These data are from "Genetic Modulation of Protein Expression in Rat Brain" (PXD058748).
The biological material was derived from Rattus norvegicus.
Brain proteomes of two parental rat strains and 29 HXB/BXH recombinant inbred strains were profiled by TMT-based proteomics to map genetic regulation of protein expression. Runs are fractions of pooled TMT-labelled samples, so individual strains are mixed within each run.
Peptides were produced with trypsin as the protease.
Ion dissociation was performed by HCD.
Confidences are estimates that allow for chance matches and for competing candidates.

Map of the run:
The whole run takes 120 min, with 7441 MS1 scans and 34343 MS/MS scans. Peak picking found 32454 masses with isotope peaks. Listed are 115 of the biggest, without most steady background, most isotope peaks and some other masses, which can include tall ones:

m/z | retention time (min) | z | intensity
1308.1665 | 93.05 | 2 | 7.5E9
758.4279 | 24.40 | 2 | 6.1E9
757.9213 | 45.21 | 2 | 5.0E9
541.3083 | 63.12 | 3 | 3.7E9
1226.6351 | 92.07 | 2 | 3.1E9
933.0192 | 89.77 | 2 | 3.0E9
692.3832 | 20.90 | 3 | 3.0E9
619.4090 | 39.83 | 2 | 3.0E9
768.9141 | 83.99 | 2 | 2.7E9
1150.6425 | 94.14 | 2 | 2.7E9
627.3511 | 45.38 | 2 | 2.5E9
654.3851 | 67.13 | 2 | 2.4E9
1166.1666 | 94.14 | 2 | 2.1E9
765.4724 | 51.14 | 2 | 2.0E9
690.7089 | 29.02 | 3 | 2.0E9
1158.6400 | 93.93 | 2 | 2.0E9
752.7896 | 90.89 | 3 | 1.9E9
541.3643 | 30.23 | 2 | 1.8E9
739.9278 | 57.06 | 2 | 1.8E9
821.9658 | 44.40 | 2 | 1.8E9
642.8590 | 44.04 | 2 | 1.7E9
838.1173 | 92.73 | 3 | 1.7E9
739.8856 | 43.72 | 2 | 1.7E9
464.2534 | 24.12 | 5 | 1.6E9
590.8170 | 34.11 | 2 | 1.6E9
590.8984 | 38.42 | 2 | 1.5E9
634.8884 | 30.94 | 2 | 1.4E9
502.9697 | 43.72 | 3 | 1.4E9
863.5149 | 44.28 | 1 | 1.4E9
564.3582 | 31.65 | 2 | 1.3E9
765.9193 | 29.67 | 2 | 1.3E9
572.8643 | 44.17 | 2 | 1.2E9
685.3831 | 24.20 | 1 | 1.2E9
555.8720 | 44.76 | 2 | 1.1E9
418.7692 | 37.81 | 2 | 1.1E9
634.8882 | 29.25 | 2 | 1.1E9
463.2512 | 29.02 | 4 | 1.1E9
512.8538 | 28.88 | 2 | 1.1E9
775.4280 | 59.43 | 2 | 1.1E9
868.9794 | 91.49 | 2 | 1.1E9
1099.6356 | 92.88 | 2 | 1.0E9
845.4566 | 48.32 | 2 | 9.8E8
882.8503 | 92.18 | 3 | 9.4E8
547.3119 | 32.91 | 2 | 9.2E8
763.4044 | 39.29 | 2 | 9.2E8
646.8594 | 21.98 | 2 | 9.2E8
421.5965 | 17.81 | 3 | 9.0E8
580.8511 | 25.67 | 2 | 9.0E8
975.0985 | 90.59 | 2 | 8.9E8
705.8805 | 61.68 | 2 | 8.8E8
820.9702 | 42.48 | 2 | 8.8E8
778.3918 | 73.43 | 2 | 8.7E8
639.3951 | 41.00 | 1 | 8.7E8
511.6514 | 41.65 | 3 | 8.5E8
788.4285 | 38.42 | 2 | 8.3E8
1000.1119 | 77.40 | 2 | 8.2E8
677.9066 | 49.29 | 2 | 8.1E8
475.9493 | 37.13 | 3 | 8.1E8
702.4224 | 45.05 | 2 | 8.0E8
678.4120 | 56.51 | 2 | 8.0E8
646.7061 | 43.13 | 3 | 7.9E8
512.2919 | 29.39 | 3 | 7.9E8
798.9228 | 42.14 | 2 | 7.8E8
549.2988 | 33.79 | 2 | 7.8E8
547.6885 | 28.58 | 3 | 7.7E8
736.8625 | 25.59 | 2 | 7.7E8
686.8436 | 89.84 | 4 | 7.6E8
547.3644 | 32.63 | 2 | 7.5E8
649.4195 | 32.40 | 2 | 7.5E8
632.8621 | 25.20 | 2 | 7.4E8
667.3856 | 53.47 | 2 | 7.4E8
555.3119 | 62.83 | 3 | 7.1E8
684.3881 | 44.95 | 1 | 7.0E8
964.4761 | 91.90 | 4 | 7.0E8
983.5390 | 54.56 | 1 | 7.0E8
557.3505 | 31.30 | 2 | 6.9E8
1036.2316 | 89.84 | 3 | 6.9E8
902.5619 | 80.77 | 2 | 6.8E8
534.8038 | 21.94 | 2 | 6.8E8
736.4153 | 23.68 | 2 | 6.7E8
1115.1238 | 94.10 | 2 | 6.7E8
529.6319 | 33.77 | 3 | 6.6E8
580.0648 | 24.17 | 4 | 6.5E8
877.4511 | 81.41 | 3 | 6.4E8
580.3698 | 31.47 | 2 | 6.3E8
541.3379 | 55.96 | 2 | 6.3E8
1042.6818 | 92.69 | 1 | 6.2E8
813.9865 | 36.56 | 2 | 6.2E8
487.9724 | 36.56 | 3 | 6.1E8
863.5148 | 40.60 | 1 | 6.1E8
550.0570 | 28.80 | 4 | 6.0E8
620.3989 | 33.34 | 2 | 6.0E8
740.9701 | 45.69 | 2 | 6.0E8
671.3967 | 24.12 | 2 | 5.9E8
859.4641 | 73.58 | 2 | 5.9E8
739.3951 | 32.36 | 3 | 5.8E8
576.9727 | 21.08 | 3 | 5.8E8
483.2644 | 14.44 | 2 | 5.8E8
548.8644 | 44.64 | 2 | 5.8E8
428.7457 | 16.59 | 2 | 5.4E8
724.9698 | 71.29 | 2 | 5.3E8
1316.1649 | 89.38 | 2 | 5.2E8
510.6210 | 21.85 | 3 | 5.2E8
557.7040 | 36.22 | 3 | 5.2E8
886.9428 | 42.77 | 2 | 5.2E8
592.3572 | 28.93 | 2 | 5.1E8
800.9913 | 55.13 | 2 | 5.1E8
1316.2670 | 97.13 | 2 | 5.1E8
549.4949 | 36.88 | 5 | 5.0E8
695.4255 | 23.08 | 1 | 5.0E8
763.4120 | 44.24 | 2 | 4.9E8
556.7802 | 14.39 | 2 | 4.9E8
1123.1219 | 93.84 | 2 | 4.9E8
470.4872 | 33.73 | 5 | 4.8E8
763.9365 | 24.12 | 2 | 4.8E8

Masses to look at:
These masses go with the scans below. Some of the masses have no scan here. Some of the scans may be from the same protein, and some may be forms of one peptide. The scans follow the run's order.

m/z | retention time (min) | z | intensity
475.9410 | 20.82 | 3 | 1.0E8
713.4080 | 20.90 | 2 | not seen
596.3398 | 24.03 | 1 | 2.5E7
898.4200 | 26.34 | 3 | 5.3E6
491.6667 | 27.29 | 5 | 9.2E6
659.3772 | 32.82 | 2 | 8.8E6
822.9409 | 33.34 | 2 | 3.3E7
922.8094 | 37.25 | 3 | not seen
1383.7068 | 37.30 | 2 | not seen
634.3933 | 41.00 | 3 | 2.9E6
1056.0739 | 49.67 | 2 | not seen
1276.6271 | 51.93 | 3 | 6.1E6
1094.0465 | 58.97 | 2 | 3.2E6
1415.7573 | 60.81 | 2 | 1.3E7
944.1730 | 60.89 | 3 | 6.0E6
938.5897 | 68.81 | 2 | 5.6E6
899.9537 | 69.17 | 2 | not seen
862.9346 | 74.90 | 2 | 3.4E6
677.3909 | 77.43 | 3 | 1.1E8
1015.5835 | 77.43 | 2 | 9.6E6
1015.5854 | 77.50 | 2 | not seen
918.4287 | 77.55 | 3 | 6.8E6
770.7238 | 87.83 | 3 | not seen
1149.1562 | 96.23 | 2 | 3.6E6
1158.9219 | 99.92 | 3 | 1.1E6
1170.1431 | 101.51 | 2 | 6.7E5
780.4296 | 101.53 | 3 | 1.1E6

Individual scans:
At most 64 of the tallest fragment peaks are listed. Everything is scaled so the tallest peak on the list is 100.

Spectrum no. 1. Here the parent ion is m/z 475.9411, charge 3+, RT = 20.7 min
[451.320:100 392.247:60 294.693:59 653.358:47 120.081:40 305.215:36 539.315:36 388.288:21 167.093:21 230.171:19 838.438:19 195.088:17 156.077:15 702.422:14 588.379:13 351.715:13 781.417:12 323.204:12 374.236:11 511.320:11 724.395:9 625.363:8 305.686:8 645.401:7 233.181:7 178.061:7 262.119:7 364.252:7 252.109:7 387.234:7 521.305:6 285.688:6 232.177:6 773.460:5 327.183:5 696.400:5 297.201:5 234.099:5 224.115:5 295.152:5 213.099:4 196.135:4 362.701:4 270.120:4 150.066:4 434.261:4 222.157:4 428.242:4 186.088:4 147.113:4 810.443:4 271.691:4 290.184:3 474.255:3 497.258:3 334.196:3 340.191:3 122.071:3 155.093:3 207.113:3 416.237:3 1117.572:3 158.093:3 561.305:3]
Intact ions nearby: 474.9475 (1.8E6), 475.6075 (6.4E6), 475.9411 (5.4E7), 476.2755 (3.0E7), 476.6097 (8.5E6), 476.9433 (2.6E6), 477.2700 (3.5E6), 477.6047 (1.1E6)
Top candidate: [TMTpro]-SFNAGGHK[TMTpro] (confidence 99%)
Ions assigned:
120.081 → imm(F)
158.093 → int. NA-CO
167.093 → int. GH-CO
186.088 → int. NA
195.088 → int. GH
252.109 → int. GGH
262.119 → int. FN
294.693 → y2(2+)
305.215 → tag ion
323.204 → y3(2+)
351.715 → y4(2+)
364.252 → a1
387.234 → y5(2+)
392.247 → b1
451.320 → y1
511.320 → a2
521.305 → b2-H2O
539.315 → b2
588.379 → y2
625.363 → a3
645.401 → y3
653.358 → b3
696.400 → a4
702.422 → y4
724.395 → b4
773.460 → y5
781.417 → b5
810.443 → a6
838.438 → b6

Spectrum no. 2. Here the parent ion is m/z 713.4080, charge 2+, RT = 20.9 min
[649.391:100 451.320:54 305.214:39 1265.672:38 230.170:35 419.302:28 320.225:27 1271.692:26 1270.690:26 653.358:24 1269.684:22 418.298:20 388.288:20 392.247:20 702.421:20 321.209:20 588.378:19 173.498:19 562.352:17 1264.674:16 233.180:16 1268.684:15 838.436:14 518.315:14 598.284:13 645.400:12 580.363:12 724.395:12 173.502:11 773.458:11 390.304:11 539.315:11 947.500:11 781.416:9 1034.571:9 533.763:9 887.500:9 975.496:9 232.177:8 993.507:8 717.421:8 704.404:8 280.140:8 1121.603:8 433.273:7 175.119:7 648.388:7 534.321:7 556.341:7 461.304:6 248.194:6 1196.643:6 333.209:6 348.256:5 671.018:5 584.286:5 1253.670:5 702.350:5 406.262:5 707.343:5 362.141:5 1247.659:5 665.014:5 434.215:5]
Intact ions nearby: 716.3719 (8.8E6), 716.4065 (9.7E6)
Same neutral mass as scan 1, at another charge and at about the same time. Shared peaks include scan 1's b4, b5, b6, y1, y2, y3, y4 and y5.
Top candidate: [TMTpro]-SFNAGGHK[TMTpro] (confidence 99%)
Ions assigned:
305.214 → tag ion
392.247 → b1
451.320 → y1
539.315 → b2
588.378 → y2
645.400 → y3
653.358 → b3
702.421 → y4
704.404 → p-H2O(2+)
724.395 → b4
773.458 → y5
781.416 → b5
838.436 → b6
887.500 → y6
947.500 → a7
975.496 → b7
1034.571 → y7

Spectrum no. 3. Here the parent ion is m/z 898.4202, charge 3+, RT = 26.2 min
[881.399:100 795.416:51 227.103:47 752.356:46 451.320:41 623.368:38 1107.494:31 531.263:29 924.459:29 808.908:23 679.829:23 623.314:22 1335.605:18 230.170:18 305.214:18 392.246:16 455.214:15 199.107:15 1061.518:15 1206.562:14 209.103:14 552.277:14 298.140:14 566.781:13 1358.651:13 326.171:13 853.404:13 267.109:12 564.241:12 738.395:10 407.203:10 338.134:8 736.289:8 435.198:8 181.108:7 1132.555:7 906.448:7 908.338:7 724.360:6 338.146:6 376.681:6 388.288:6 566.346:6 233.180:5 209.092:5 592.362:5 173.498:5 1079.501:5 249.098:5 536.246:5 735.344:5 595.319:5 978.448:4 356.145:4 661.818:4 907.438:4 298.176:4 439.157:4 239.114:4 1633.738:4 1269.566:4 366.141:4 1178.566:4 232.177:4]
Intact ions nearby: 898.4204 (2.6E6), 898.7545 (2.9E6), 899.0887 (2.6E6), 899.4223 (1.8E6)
Top candidate: [TMTpro]-SC[Carbamidomethyl]AEEPEVEPEAHEGDGDK[TMTpro] (confidence 99%)
Ions assigned:
181.108 → int. AH-CO
199.107 → int. EP-CO
209.092 → int. EP-H2O
209.103 → int. AH
227.103 → int. EP
239.114 → int. HE-CO
249.098 → int. HE-H2O
267.109 → int. HE
298.140 → int. PEA
305.214 → tag ion
326.171 → int. PEV
338.134 → int. EEP-H2O
338.146 → int. EAH
356.145 → int. EEP
392.246 → b1
435.198 → int. PEAH
439.157 → int. HEGD
451.320 → y1
455.214 → int. EPEV
531.263 → y7(2+)
552.277 → b2
564.241 → int. PEAHE
566.346 → y2
566.781 → y8(2+)
595.319 → a3
623.314 → b3
623.368 → y3
679.829 → y10(2+)
724.360 → a4
735.344 → y11-H2O(2+)
738.395 → y4
752.356 → b4
795.416 → y5
853.404 → a5
881.399 → b5
906.448 → y6-H2O
907.438 → y6-NH3
924.459 → y6
978.448 → b6
1061.518 → y7
1079.501 → a7
1107.494 → b7
1132.555 → y8
1178.566 → a8
1206.562 → b8
1335.605 → b9
1358.651 → y10

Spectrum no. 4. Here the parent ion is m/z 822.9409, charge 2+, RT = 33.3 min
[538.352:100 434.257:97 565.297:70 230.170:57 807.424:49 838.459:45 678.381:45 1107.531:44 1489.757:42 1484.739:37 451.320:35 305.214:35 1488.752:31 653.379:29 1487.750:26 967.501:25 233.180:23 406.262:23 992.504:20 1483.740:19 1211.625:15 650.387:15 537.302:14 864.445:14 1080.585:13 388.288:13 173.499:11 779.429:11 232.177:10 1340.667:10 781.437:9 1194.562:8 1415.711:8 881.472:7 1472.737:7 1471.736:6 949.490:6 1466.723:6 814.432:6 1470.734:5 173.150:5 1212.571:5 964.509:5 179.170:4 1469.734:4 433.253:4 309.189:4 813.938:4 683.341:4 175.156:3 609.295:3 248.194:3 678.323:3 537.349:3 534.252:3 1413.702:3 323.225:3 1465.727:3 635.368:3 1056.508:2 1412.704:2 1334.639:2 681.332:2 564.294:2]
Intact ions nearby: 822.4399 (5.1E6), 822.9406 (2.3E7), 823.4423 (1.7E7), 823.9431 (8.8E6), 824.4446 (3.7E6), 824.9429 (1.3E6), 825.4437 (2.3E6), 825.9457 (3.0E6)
Top candidate: [TMTpro]-EMLEGQDSK[TMTpro] (confidence 99%)
Ions assigned:
305.214 → tag ion
406.262 → a1
434.257 → b1
451.320 → y1
537.302 → a2
538.352 → y2
565.297 → b2
635.368 → y3-H2O
650.387 → a3
653.379 → y3
678.381 → b3
779.429 → a4
781.437 → y4
807.424 → b4
813.938 → p-H2O(2+)
814.432 → p-NH3(2+)
838.459 → y5
864.445 → b5
949.490 → y6-H2O
964.509 → a6
967.501 → y6
992.504 → b6
1080.585 → y7
1107.531 → b7
1194.562 → b8
1211.625 → y8

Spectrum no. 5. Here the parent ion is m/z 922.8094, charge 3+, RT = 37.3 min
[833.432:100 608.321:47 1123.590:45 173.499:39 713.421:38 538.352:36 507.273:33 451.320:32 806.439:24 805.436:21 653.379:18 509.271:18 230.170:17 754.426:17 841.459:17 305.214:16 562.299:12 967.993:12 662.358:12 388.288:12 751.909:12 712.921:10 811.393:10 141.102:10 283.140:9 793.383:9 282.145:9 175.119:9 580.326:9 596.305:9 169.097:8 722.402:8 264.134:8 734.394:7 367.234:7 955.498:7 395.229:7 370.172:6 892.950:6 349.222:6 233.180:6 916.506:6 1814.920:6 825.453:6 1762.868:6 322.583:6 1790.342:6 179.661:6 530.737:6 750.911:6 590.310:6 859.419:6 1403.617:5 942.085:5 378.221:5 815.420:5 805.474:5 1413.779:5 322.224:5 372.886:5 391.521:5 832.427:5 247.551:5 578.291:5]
Top candidate: [TMTpro]-SDTPQPPSLNSSQPANSTDSK[TMTpro] (confidence 99%)
Ions assigned:
141.102 → int. PA-CO
169.097 → int. PA
264.134 → int. PPS-H2O
282.145 → int. PPS
283.140 → int. PAN
305.214 → tag ion
370.172 → int. PANS
395.229 → int. PPSL
451.320 → y1
507.273 → b2
509.271 → int. PPSLN
538.352 → y2
562.299 → y8(2+)
580.326 → a3
590.310 → b3-H2O
596.305 → int. PPSLNS
608.321 → b3
653.379 → y3
754.426 → y4
805.436 → a5
815.420 → b5-H2O
833.432 → b5
841.459 → y5
955.498 → y6
1123.590 → y8

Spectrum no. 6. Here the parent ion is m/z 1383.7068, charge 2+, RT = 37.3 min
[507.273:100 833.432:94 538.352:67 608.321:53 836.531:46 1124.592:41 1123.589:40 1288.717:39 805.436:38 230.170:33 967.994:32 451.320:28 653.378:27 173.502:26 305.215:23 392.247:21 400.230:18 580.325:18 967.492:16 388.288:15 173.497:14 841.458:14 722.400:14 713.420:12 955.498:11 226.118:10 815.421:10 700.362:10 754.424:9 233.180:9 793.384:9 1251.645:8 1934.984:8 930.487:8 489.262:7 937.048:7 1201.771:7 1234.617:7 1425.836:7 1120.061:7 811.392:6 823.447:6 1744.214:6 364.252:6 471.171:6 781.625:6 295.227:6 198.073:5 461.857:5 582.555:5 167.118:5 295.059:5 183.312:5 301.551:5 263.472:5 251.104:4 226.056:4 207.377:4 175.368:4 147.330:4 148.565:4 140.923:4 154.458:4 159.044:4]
Same neutral mass as scan 5, in a different charge state and at about the same time. Shared peaks include that scan's b5, y1, y2, y3, y4, y5, y6 and y8.
Top candidate: [TMTpro]-SDTPQPPSLNSSQPANSTDSK[TMTpro] (confidence 99%)
Ions assigned:
226.118 → int. PQ
305.215 → tag ion
364.252 → a1
392.247 → b1
451.320 → y1
489.262 → b2-H2O
507.273 → b2
538.352 → y2
580.325 → a3
608.321 → b3
653.378 → y3
754.424 → y4
805.436 → a5
815.421 → b5-H2O
823.447 → y5-H2O
833.432 → b5
841.458 → y5
930.487 → b6
955.498 → y6
967.492 → y16(2+)
967.994 → y16(2+) iso1
1123.589 → y8
1124.592 → y8 iso1
1234.617 → y9-NH3
1251.645 → y9

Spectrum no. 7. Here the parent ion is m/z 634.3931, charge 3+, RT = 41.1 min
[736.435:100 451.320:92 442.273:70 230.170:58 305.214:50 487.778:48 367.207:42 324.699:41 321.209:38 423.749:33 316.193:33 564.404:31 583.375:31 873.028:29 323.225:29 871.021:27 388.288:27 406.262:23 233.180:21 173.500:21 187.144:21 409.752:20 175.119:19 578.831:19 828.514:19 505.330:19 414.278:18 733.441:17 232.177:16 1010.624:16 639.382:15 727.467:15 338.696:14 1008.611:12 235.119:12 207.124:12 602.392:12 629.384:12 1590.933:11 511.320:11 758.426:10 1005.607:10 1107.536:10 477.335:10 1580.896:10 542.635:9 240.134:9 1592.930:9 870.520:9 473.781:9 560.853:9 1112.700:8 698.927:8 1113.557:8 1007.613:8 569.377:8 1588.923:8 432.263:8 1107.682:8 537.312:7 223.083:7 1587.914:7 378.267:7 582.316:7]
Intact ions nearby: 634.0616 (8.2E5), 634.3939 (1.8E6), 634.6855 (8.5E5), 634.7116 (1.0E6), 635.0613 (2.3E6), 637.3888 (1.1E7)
Top candidate: [TMTpro]-TVEVK[TMTpro]PGMK[TMTpro] (confidence 98%)
Ions assigned:
305.214 → tag ion
378.267 → a1
406.262 → b1
451.320 → y1
477.335 → a2
505.330 → b2
583.375 → b5(2+)
639.382 → y3
698.927 → y7(2+)
733.441 → b4
736.435 → y4

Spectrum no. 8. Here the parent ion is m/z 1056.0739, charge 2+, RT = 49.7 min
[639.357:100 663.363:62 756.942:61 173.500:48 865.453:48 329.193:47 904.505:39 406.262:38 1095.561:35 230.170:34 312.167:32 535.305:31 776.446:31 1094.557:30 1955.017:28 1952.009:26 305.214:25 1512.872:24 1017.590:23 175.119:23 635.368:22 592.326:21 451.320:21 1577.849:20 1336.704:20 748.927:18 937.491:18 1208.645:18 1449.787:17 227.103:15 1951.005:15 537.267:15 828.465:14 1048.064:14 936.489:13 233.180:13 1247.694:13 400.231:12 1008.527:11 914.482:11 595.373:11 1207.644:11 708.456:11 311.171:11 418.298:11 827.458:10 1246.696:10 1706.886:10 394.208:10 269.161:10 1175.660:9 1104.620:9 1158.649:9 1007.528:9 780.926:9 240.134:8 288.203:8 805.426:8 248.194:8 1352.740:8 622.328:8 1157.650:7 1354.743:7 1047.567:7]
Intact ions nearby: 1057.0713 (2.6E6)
Top candidate: [TMTpro]-TEGALQISAAPEPAAAPGR (confidence 99%)
Ions assigned:
175.119 → y1
227.103 → int. PE
240.134 → int. AAP
305.214 → tag ion
311.171 → int. PAAA
312.167 → y3-NH3
329.193 → y3
400.231 → y4
406.262 → b1
535.305 → b2
537.267 → int. PEPAAA
592.326 → b3
622.328 → y7-NH3
635.368 → a4
639.357 → y7
663.363 → b4
776.446 → b5
865.453 → y9
904.505 → b6
936.489 → y10
1007.528 → y11
1017.590 → b7
1047.567 → p-NH3(2+)
1048.064 → p-NH3(2+) iso1
1094.557 → y12
1095.561 → y12 iso1
1104.620 → b8
1157.650 → b9-H2O
1158.649 → b9-H2O iso1
1175.660 → b9
1207.644 → y13
1246.696 → b10
1247.694 → b10 iso1

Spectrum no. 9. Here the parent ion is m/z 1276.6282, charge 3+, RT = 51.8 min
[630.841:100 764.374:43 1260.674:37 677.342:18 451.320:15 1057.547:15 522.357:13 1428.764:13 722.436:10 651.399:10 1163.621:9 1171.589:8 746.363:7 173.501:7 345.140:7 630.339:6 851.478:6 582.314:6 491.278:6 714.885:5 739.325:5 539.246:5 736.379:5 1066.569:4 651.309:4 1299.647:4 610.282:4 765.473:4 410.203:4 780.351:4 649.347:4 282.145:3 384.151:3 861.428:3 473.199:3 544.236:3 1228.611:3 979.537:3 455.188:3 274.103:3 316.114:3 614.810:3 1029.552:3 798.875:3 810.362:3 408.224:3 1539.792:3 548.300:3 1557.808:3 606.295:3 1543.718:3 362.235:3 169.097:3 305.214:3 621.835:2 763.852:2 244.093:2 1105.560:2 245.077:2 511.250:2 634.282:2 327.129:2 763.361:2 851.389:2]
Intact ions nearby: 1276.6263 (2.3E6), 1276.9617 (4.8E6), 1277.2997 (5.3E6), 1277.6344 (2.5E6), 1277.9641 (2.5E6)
Top candidate: [TMTpro]-GEGESPPVNGADEAAGATGDAIEPAPPSQEAEAK[TMTpro] (confidence 99%)
Ions assigned:
169.097 → int. PA
244.093 → int. GAD
245.077 → int. DE
274.103 → int. GES
282.145 → int. SPP
305.214 → tag ion
316.114 → int. EGE
327.129 → int. SQE-H2O
345.140 → int. SQE
362.235 → b1
408.224 → int. PPVN
410.203 → int. PPSQ
451.320 → y1
491.278 → b2
522.357 → y2
539.246 → int. PPSQE
548.300 → b3
582.314 → y8(2+)
610.282 → int. PPSQEA
621.835 → y9-H2O(2+)
630.841 → y9(2+)
649.347 → a4
651.399 → y3
677.342 → b4
714.885 → y11(2+)
722.436 → y4
736.379 → a5
746.363 → b5-H2O
764.374 → b5
851.478 → y5
861.428 → b6
979.537 → y6
1029.552 → a8
1057.547 → b8
1066.569 → y7
1163.621 → y8
1171.589 → b9
1228.611 → b10
1260.674 → y9
1299.647 → b11
1428.764 → y11
1539.792 → y12-H2O
1543.718 → b13
1557.808 → y12

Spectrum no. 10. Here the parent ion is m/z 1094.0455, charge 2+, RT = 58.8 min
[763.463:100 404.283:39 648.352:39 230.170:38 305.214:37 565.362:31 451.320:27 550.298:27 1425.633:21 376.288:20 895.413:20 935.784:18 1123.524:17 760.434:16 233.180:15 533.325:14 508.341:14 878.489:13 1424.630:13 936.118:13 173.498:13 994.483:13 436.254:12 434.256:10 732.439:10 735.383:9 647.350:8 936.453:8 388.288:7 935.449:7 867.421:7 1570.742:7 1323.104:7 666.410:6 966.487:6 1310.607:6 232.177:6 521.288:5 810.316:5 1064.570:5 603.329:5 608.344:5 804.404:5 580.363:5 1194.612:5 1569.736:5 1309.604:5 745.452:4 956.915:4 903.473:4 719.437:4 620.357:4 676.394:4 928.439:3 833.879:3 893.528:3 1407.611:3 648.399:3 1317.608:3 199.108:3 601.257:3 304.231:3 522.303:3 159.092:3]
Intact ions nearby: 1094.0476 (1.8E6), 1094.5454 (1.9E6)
Top candidate: [TMTpro]-VEDSC[Carbamidomethyl]VEWDPTGGK[TMTpro] (confidence 99%)
Ions assigned:
159.092 → imm(W)
199.108 → int. PT
305.214 → tag ion
376.288 → a1
404.283 → b1
451.320 → y1
508.341 → y2
533.325 → b2
565.362 → y3
620.357 → a3
648.352 → b3
648.399 → y4-H2O
666.410 → y4
735.383 → b4
745.452 → y5-H2O
763.463 → y5
867.421 → a5
878.489 → y6
895.413 → b5
966.487 → a6
994.483 → b6
1064.570 → y7
1123.524 → b7
1309.604 → b8
1310.607 → b8 iso1
1424.630 → b9
1425.633 → b9 iso1

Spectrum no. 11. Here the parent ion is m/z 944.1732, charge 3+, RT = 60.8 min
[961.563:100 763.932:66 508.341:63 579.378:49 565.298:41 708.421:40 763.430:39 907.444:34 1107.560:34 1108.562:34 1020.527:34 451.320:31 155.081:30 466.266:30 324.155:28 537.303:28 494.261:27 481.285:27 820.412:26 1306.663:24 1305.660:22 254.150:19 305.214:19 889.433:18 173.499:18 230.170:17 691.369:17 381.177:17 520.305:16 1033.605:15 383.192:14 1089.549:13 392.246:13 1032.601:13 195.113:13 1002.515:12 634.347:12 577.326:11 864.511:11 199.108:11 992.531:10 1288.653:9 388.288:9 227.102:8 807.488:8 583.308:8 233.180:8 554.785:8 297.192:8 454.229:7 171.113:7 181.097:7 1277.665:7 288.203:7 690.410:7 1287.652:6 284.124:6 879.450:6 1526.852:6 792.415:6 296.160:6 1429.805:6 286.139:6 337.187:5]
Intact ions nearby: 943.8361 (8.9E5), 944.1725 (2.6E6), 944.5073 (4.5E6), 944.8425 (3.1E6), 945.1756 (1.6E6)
Top candidate: [TMTpro]-SQGGGESISPTPPEGLAPGVEAGK[TMTpro] (confidence 99%)
Ions assigned:
155.081 → int. PG
171.113 → int. GL
181.097 → int. PT-H2O
195.113 → int. PP
199.108 → int. PT
227.102 → int. PE
254.150 → int. PGV
284.124 → int. PEG
286.139 → int. SPT
296.160 → int. PTP
305.214 → tag ion
324.155 → int. PPE
381.177 → int. PPEG
383.192 → int. SPTP
392.246 → b1
451.320 → y1
454.229 → int. PGVEA
481.285 → y7(2+)
494.261 → int. PPEGL
508.341 → y2
520.305 → b2
565.298 → int. PPEGLA
577.326 → b3
579.378 → y3
634.347 → b4
690.410 → y4-H2O
691.369 → b5
708.421 → y4
763.430 → y13(2+)
763.932 → y13(2+) iso1
792.415 → a6
807.488 → y5
820.412 → b6
864.511 → y6
879.450 → a7
889.433 → b7-H2O
907.444 → b7
961.563 → y7
992.531 → a8
1002.515 → b8-H2O
1020.527 → b8
1032.601 → y8
1033.605 → y8 iso1
1089.549 → b9-H2O
1107.560 → b9
1108.562 → b9 iso1
1277.665 → a11
1287.652 → b11-H2O
1288.653 → b11-H2O iso1
1305.660 → b11
1306.663 → b11 iso1

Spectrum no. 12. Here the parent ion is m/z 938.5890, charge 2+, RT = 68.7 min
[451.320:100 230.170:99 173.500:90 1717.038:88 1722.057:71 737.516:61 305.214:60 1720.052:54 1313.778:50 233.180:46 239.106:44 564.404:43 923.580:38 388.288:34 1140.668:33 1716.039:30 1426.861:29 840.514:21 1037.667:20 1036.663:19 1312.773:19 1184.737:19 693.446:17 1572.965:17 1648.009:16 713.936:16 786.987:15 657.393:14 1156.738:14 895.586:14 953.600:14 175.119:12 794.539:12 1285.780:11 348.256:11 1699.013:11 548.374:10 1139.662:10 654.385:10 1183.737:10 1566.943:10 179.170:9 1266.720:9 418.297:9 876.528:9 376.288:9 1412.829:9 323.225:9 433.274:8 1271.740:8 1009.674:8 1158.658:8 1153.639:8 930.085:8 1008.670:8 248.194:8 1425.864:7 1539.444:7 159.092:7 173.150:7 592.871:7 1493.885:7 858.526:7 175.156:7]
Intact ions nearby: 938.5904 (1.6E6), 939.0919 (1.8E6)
Top candidate: [TMTpro]-K[TMTpro]GEIFELK[TMTpro] (confidence 99%)
Ions assigned:
305.214 → tag ion
451.320 → y1
564.404 → y2
693.446 → y3
737.516 → b1
794.539 → b2
840.514 → y4
895.586 → a3
923.580 → b3
953.600 → y5
1008.670 → a4
1009.674 → a4 iso1
1036.663 → b4
1037.667 → b4 iso1
1139.662 → y7
1183.737 → b5
1312.773 → b6
1425.864 → b7

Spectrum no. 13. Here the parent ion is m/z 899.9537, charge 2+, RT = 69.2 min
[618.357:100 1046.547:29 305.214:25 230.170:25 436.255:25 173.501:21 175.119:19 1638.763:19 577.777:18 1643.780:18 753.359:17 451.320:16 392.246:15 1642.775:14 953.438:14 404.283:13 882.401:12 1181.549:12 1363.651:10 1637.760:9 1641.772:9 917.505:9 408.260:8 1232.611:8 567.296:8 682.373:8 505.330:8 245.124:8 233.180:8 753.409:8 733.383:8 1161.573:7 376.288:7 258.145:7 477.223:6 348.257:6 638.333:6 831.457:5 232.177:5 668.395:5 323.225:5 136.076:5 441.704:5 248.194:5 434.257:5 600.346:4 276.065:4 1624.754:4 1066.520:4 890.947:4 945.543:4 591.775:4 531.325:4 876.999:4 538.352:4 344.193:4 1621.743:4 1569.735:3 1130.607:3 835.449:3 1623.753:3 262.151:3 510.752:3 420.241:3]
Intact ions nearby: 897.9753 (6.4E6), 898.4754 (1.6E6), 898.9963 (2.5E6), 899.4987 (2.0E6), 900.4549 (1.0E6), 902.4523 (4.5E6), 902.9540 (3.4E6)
Top candidate: [TMTpro]-MMADEALDSGLVSR (confidence 99%)
Ions assigned:
175.119 → y1
245.124 → y2-NH3
258.145 → int. SGL
262.151 → y2
305.214 → tag ion
344.193 → y3-NH3
408.260 → a1
436.255 → b1
531.325 → y5
567.296 → b2
600.346 → y6-H2O
618.357 → y6
638.333 → b3
733.383 → y7
753.359 → b4
882.401 → b5
890.947 → p-H2O(2+)
917.505 → y9
953.438 → b6
1046.547 → y10
1066.520 → b7
1161.573 → y11
1181.549 → b8
1232.611 → y12
1363.651 → y13

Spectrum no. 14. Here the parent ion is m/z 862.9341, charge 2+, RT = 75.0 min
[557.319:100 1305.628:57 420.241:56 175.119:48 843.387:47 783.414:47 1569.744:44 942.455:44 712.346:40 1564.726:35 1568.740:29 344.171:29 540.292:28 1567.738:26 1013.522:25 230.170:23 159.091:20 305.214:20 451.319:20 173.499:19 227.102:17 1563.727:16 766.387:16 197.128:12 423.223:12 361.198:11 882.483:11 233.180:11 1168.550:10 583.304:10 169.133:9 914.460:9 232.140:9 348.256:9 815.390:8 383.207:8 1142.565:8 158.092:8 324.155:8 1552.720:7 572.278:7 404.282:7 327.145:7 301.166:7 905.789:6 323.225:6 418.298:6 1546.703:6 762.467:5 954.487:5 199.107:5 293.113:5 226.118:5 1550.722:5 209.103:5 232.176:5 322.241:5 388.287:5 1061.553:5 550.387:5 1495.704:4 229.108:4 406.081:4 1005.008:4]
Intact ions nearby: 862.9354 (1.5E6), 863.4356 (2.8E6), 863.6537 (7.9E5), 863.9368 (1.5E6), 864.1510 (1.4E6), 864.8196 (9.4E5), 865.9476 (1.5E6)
Top candidate: [TMTpro]-DYEMVPEPVWR (confidence 99%)
Ions assigned:
158.092 → y1-NH3
159.091 → imm(W)
169.133 → int. VP-CO
175.119 → y1
197.128 → int. VP
199.107 → int. PE-CO
227.102 → int. PE
293.113 → int. YE
305.214 → tag ion
324.155 → int. PEP
344.171 → y2-NH3
361.198 → y2
383.207 → y6-H2O(2+)
420.241 → b1
423.223 → int. VPEP
540.292 → y4-NH3
557.319 → y4
583.304 → b2
712.346 → b3
766.387 → y6-NH3
783.414 → y6
815.390 → a4
843.387 → b4
882.483 → y7
914.460 → a5
942.455 → b5
1013.522 → y8
1142.565 → y9
1168.550 → b7
1305.628 → y10

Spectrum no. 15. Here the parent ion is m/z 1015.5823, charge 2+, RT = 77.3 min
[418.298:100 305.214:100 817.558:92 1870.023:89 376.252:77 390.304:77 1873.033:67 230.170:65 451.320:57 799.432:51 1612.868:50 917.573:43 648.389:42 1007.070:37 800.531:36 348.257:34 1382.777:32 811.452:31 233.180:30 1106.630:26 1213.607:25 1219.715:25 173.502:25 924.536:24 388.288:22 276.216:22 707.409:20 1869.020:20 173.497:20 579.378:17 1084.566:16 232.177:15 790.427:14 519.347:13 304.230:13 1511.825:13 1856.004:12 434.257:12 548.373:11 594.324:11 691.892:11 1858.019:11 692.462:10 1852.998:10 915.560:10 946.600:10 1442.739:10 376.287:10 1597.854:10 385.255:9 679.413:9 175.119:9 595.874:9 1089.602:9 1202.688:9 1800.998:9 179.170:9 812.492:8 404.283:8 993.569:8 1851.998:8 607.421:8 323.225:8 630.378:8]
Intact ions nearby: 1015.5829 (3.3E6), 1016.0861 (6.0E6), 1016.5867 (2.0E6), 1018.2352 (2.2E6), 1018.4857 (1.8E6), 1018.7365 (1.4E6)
Top candidate: [TMTpro]-ITEYLC[Carbamidomethyl]EPLRK[TMTpro] (confidence 99%)
Ions assigned:
305.214 → tag ion
390.304 → a1
418.298 → b1
451.320 → y1
519.347 → b2
607.421 → y2
630.378 → b3-H2O
648.389 → b3
691.892 → y8(2+)
790.427 → b10(2+)
800.531 → y4-NH3
811.452 → b4
817.558 → y4
924.536 → b5
946.600 → y5
1007.070 → p-NH3(2+)
1084.566 → b6
1089.602 → y6-NH3
1106.630 → y6
1202.688 → y7-NH3
1213.607 → b7
1219.715 → y7
1382.777 → y8
1511.825 → y9
1612.868 → y10

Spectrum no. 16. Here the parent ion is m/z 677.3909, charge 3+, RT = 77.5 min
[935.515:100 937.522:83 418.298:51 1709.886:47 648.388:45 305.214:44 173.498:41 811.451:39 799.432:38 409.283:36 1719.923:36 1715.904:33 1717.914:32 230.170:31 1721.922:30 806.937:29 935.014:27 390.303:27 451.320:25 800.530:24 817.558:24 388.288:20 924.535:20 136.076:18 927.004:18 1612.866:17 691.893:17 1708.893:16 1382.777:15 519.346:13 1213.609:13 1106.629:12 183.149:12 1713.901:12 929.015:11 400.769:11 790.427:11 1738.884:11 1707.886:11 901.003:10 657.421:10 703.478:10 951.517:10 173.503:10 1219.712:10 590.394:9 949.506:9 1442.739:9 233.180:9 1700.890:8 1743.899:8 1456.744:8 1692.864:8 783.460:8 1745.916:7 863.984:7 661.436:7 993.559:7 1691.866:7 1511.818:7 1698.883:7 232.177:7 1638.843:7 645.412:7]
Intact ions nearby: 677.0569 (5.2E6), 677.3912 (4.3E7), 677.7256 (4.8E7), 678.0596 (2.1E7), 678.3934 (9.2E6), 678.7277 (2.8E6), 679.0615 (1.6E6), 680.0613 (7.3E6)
Same neutral mass as scan 15, at another charge and at about the same time. The peaks in common include scan 15's y1, y4, y6, y7, y8, y8(2+), y9 and y10.
Top candidate: [TMTpro]-ITEYLC[Carbamidomethyl]EPLRK[TMTpro] (confidence 99%)
Ions assigned:
136.076 → imm(Y)
305.214 → tag ion
390.303 → a1
400.769 → y4-NH3(2+)
409.283 → y4(2+)
418.298 → b1
451.320 → y1
519.346 → b2
590.394 → y2-NH3
648.388 → b3
691.893 → y8(2+)
703.478 → y3-NH3
783.460 → a4
790.427 → b10(2+)
800.530 → y4-NH3
806.937 → y10(2+)
811.451 → b4
817.558 → y4
924.535 → b5
1106.629 → y6
1213.609 → b7
1219.712 → y7
1382.777 → y8
1511.818 → y9
1612.866 → y10

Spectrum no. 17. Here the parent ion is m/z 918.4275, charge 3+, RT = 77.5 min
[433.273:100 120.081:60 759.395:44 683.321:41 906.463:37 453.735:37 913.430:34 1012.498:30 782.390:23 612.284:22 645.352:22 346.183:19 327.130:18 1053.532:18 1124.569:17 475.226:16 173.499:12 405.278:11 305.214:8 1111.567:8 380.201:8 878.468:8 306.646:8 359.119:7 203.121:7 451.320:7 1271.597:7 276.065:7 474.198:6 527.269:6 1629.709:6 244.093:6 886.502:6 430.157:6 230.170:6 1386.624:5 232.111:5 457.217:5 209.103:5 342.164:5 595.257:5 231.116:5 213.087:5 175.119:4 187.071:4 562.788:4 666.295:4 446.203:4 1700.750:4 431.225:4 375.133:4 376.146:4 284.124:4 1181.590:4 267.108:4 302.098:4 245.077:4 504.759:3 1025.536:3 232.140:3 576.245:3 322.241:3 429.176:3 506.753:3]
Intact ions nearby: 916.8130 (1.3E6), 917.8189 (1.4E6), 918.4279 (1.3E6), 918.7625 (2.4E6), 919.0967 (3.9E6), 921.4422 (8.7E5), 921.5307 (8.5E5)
Top candidate: [TMTpro]-QPDNFFAGGEDC[Carbamidomethyl]VVMVAHENGR (confidence 99%)
Ions assigned:
120.081 → imm(F)
175.119 → y1
187.071 → int. GE
203.121 → int. VM-CO
209.103 → int. AH
213.087 → int. PD
231.116 → int. VM
232.140 → y2
244.093 → int. EN
245.077 → int. ED
267.108 → int. HE
276.065 → int. DC[Carbamidomethyl]
302.098 → int. GED
305.214 → tag ion
306.646 → y5(2+)
327.130 → int. PDN
342.164 → y6(2+)
346.183 → y3
359.119 → int. GGED
375.133 → int. DC[Carbamidomethyl]V
405.278 → a1
433.273 → b1
457.217 → y8(2+)
474.198 → int. PDNF
475.226 → y4
506.753 → y9(2+)
595.257 → y5-NH3
612.284 → y5
645.352 → b3
666.295 → y6-NH3
683.321 → y6
759.395 → b4
782.390 → y7
878.468 → a5
906.463 → b5
913.430 → y8
1012.498 → y9
1025.536 → a6
1053.532 → b6
1111.567 → y10
1124.569 → b7
1181.590 → b8
1271.597 → y11
1386.624 → y12
1629.709 → y15
1700.750 → y16

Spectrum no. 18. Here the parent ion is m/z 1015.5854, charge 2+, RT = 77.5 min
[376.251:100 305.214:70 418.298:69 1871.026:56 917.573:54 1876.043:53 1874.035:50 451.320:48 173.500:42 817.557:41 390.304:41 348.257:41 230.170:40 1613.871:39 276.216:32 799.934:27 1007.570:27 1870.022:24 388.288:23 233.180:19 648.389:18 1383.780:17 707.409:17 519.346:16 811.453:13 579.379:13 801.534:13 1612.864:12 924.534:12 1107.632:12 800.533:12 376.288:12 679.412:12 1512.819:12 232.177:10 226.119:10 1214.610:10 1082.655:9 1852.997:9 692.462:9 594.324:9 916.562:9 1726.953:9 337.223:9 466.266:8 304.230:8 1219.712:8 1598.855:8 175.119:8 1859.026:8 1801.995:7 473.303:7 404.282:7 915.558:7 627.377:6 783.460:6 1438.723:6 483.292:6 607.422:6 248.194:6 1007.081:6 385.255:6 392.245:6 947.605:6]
The same neutral mass as scan 16, in a different charge state and at about the same time. The peaks in common include that scan's b2, b3, b4, b5, y1, y4, y7 and y10.
Top candidate: [TMTpro]-ITEYLC[Carbamidomethyl]EPLRK[TMTpro] (confidence 99%)
Ions assigned:
305.214 → tag ion
390.304 → a1
418.298 → b1
451.320 → y1
519.346 → b2
607.422 → y2
648.389 → b3
783.460 → a4
800.533 → y4-NH3
811.453 → b4
817.557 → y4
924.534 → b5
1219.712 → y7
1612.864 → y10

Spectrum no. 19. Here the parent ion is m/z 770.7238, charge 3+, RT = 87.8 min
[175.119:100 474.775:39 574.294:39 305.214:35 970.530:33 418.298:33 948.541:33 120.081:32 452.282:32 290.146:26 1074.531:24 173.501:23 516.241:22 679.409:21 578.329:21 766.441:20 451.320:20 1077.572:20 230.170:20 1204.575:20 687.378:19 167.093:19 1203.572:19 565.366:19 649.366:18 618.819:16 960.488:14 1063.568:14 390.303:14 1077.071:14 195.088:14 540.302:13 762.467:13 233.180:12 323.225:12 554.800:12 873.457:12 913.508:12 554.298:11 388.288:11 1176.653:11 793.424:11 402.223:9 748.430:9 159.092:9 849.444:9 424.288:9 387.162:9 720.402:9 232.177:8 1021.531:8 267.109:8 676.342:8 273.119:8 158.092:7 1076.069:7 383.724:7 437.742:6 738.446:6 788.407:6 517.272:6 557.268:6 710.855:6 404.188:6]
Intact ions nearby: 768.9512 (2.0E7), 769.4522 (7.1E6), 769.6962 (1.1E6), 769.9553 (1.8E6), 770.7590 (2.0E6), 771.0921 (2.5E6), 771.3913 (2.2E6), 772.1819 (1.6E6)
Top candidate: [TMTpro]-FINSFGHENSWIGLNDR (confidence 99%)
Ions assigned:
120.081 → imm(F)
158.092 → y1-NH3
159.092 → imm(W)
167.093 → int. GH-CO
175.119 → y1
195.088 → int. GH
267.109 → int. HE
273.119 → y2-NH3
290.146 → y2
305.214 → tag ion
387.162 → y3-NH3
404.188 → y3
424.288 → a1
452.282 → b1
517.272 → y4
554.298 → b7(2+)
554.800 → b7(2+) iso1
557.268 → y5-NH3
565.366 → b2
574.294 → y5
618.819 → b8(2+)
679.409 → b3
687.378 → y6
738.446 → a4
748.430 → b4-H2O
766.441 → b4
873.457 → y7
913.508 → b5
960.488 → y8
970.530 → b6
1074.531 → y9
1203.572 → y10
1204.575 → y10 iso1

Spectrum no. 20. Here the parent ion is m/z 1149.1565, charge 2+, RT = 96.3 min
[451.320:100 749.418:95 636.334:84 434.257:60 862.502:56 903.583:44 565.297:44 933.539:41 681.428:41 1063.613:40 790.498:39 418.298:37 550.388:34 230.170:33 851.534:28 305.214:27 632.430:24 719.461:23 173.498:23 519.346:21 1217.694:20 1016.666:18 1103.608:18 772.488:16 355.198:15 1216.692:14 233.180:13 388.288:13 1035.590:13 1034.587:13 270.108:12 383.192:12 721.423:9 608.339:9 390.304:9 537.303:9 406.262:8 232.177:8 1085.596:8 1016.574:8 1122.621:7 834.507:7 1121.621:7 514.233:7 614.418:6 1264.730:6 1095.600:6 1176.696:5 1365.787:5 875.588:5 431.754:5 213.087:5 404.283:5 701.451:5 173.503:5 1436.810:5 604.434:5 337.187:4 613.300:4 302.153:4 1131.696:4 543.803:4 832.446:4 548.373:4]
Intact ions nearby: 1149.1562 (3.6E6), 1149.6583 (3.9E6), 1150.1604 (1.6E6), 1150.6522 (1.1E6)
Top candidate: [TMTpro]-EMALLATSLPDGIMVK[TMTpro] (confidence 99%)
Ions assigned:
213.087 → int. PD
270.108 → int. PDG
302.153 → int. GIM
305.214 → tag ion
383.192 → int. LPDG
406.262 → a1
434.257 → b1
451.320 → y1
514.233 → int. PDGIM
537.303 → a2
550.388 → y2
565.297 → b2
608.339 → a3
613.300 → int. PDGIMV
636.334 → b3
681.428 → y3
721.423 → a4
749.418 → b4
834.507 → y5-NH3
851.534 → y5
862.502 → b5
933.539 → b6
1016.574 → b7-H2O
1034.587 → b7
1035.590 → b7 iso1
1063.613 → y7
1103.608 → b8-H2O
1121.621 → b8
1122.621 → b8 iso1
1176.696 → y8
1216.692 → b9-H2O
1217.694 → b9-H2O iso1

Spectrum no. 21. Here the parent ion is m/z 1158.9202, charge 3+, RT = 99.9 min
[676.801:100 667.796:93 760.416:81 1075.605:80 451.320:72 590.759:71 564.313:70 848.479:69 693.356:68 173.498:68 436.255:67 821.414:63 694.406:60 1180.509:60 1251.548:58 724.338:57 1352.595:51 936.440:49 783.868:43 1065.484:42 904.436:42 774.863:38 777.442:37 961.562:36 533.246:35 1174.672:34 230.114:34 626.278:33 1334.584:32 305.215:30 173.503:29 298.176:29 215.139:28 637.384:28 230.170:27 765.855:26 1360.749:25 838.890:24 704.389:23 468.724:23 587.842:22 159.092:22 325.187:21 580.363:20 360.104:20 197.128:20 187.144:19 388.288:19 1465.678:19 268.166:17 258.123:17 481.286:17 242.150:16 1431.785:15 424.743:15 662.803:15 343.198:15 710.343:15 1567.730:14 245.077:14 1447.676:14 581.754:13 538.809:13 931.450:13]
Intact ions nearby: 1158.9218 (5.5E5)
Top candidate: [TMTpro]-MQEQDEDATLTQLATAWVNLAM[Oxidation]GGEK[TMTpro] (confidence 98%)
Ions assigned:
159.092 → imm(W)
305.215 → tag ion
325.187 → int. LTQ-H2O
343.198 → int. LTQ
360.104 → int. DED
436.255 → b1
451.320 → y1
564.313 → b2
580.363 → y2
637.384 → y3
693.356 → b3
694.406 → y4
777.442 → y5-CH4SO
821.414 → b4
848.479 → y6-CH4SO
936.440 → b5
961.562 → y7-CH4SO
1065.484 → b6
1075.605 → y8-CH4SO
1174.672 → y9-CH4SO
1180.509 → b7
1251.548 → b8
1334.584 → b9-H2O
1352.595 → b9
1360.749 → y10-CH4SO
1431.785 → y11-CH4SO
1447.676 → b10-H2O
1465.678 → b10

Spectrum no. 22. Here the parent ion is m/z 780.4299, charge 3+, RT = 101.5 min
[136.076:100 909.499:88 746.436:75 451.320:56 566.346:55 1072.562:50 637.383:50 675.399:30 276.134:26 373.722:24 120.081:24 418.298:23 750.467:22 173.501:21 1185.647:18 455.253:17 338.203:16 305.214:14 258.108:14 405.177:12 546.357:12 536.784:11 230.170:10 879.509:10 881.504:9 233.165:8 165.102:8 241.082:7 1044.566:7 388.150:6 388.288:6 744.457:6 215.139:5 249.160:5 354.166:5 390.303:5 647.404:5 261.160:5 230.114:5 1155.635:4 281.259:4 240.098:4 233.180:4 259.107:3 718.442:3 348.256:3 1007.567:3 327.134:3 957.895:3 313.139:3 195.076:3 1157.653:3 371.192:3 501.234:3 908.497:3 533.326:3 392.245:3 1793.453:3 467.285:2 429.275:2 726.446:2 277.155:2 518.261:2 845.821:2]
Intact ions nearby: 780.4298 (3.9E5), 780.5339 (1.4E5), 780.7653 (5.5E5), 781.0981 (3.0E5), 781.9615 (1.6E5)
Top candidate: [TMTpro]-LQEAYYIFQELADK[TMTpro] (confidence 99%)
Ions assigned:
120.081 → imm(F)
136.076 → imm(Y)
230.114 → int. QE-CO
233.165 → int. IF-CO
240.098 → int. QE-H2O
249.160 → int. YI-CO
258.108 → int. QE
261.160 → int. IF
276.134 → int. FQ
277.155 → int. YI
305.214 → tag ion
327.134 → int. YY
371.192 → int. QEL
390.303 → a1
405.177 → int. FQE
418.298 → b1
451.320 → y1
518.261 → int. IFQE
546.357 → b2
566.346 → y2
637.383 → y3
647.404 → a3
675.399 → b3
718.442 → a4
746.436 → b4
750.467 → y4
879.509 → y5
881.504 → a5
909.499 → b5
1007.567 → y6
1044.566 → a6
1072.562 → b6
1157.653 → a7
1185.647 → b7

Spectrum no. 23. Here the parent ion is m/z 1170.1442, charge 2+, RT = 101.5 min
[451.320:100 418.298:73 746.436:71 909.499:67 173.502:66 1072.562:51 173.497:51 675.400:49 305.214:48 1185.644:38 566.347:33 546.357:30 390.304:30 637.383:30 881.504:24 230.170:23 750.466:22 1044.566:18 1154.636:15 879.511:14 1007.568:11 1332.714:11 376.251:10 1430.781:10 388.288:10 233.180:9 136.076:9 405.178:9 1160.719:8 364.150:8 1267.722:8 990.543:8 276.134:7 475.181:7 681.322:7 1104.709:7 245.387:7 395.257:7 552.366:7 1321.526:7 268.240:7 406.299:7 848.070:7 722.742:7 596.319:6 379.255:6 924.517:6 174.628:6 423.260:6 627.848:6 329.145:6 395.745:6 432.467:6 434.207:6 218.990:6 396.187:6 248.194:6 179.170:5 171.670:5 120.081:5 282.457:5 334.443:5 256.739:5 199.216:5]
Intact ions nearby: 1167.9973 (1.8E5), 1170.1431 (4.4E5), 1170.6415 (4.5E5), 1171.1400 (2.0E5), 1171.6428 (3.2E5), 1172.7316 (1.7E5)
The same neutral mass as scan 22, at another charge and at about the same time. The peaks in common include scan 22's b6, b7, y1, y2, y3, y4, y5 and y6.
Top candidate: [TMTpro]-LQEAYYIFQELADK[TMTpro] (confidence 99%)
Ions assigned:
120.081 → imm(F)
136.076 → imm(Y)
276.134 → int. FQ
305.214 → tag ion
329.145 → int. QEA
364.150 → int. EAY
390.304 → a1
405.178 → int. FQE
418.298 → b1
451.320 → y1
546.357 → b2
566.347 → y2
637.383 → y3
675.400 → b3
746.436 → b4
750.466 → y4
879.511 → y5
881.504 → a5
909.499 → b5
990.543 → y6-NH3
1007.568 → y6
1044.566 → a6
1072.562 → b6
1154.636 → y7
1185.644 → b7
1267.722 → y8
1332.714 → b8
1430.781 → y9

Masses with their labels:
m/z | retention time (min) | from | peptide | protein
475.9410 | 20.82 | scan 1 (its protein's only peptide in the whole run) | [TMTpro]-SFNAGGHK[TMTpro] | Vdac2 (rests on one peptide)
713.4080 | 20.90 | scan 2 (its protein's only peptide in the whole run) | [TMTpro]-SFNAGGHK[TMTpro] | Vdac2 (rests on one peptide)
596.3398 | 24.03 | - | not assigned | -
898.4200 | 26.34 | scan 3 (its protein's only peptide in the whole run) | [TMTpro]-SC[Carbamidomethyl]AEEPEVEPEAHEGDGDK[TMTpro] | Hdgf (rests on one peptide)
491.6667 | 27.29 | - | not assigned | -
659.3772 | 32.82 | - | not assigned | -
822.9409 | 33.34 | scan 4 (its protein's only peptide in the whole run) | [TMTpro]-EMLEGQDSK[TMTpro] | Wdr37 (rests on one peptide)
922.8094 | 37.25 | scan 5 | [TMTpro]-SDTPQPPSLNSSQPANSTDSK[TMTpro] | Shank2
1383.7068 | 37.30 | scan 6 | [TMTpro]-SDTPQPPSLNSSQPANSTDSK[TMTpro] | Shank2
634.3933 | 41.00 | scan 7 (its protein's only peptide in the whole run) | [TMTpro]-TVEVK[TMTpro]PGMK[TMTpro] | Crebbp (rests on one peptide)
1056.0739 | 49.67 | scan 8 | [TMTpro]-TEGALQISAAPEPAAAPGR | Shank2
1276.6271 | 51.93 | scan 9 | [TMTpro]-GEGESPPVNGADEAAGATGDAIEPAPPSQEAEAK[TMTpro] | Marcksl1
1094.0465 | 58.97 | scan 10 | [TMTpro]-VEDSC[Carbamidomethyl]VEWDPTGGK[TMTpro] | Fsd1l
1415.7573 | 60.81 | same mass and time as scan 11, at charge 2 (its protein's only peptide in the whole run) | [TMTpro]-SQGGGESISPTPPEGLAPGVEAGK[TMTpro] | Abr (rests on one peptide)
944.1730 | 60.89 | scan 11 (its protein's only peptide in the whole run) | [TMTpro]-SQGGGESISPTPPEGLAPGVEAGK[TMTpro] | Abr (rests on one peptide)
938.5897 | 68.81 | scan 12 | [TMTpro]-K[TMTpro]GEIFELK[TMTpro] | Ap1b1 (or a close relative)
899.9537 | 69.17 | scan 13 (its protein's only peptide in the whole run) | [TMTpro]-MMADEALDSGLVSR | Ech1 (rests on one peptide)
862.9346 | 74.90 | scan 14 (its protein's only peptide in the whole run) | [TMTpro]-DYEMVPEPVWR | Usp32 (rests on one peptide)
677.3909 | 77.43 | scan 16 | [TMTpro]-ITEYLC[Carbamidomethyl]EPLRK[TMTpro] | Ap1b1 (or a close relative)
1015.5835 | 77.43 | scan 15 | [TMTpro]-ITEYLC[Carbamidomethyl]EPLRK[TMTpro] | Ap1b1 (or a close relative)
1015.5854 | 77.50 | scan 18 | [TMTpro]-ITEYLC[Carbamidomethyl]EPLRK[TMTpro] | Ap1b1 (or a close relative)
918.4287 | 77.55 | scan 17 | [TMTpro]-QPDNFFAGGEDC[Carbamidomethyl]VVMVAHENGR | Ncan
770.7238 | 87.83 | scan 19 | [TMTpro]-FINSFGHENSWIGLNDR | Ncan
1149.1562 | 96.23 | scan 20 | [TMTpro]-EMALLATSLPDGIMVK[TMTpro] | Ube2o
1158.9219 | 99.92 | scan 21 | [TMTpro]-MQEQDEDATLTQLATAWVNLAM[Oxidation]GGEK[TMTpro] | Cope
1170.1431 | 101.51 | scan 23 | [TMTpro]-LQEAYYIFQELADK[TMTpro] | Cope
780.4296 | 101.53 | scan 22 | [TMTpro]-LQEAYYIFQELADK[TMTpro] | Cope

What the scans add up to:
- Scans 5, 6 and 8: 2 peptides of SH3 and multiple ankyrin repeat domains protein 2 (Shank2, Q9QX74). These scans cover residues 980-998 and 1068-1088 of its 1474 residues.
- Scans 12, 15, 16 and 18: 2 peptides of AP-1 complex subunit beta-1 (Ap1b1, P52303). These scans cover residues 12-19 and 118-128 of its 949 residues. Each could also come from a close relative.
- Scans 17 and 19: 2 peptides of Neurocan core protein (Ncan, P55067). These scans cover residues 1075-1091 and 1114-1135 of its 1257 residues.
- Scans 21, 22 and 23: 2 peptides of Coatomer subunit epsilon (Cope, A6KA59). These scans cover residues 172-211 of its 340 residues.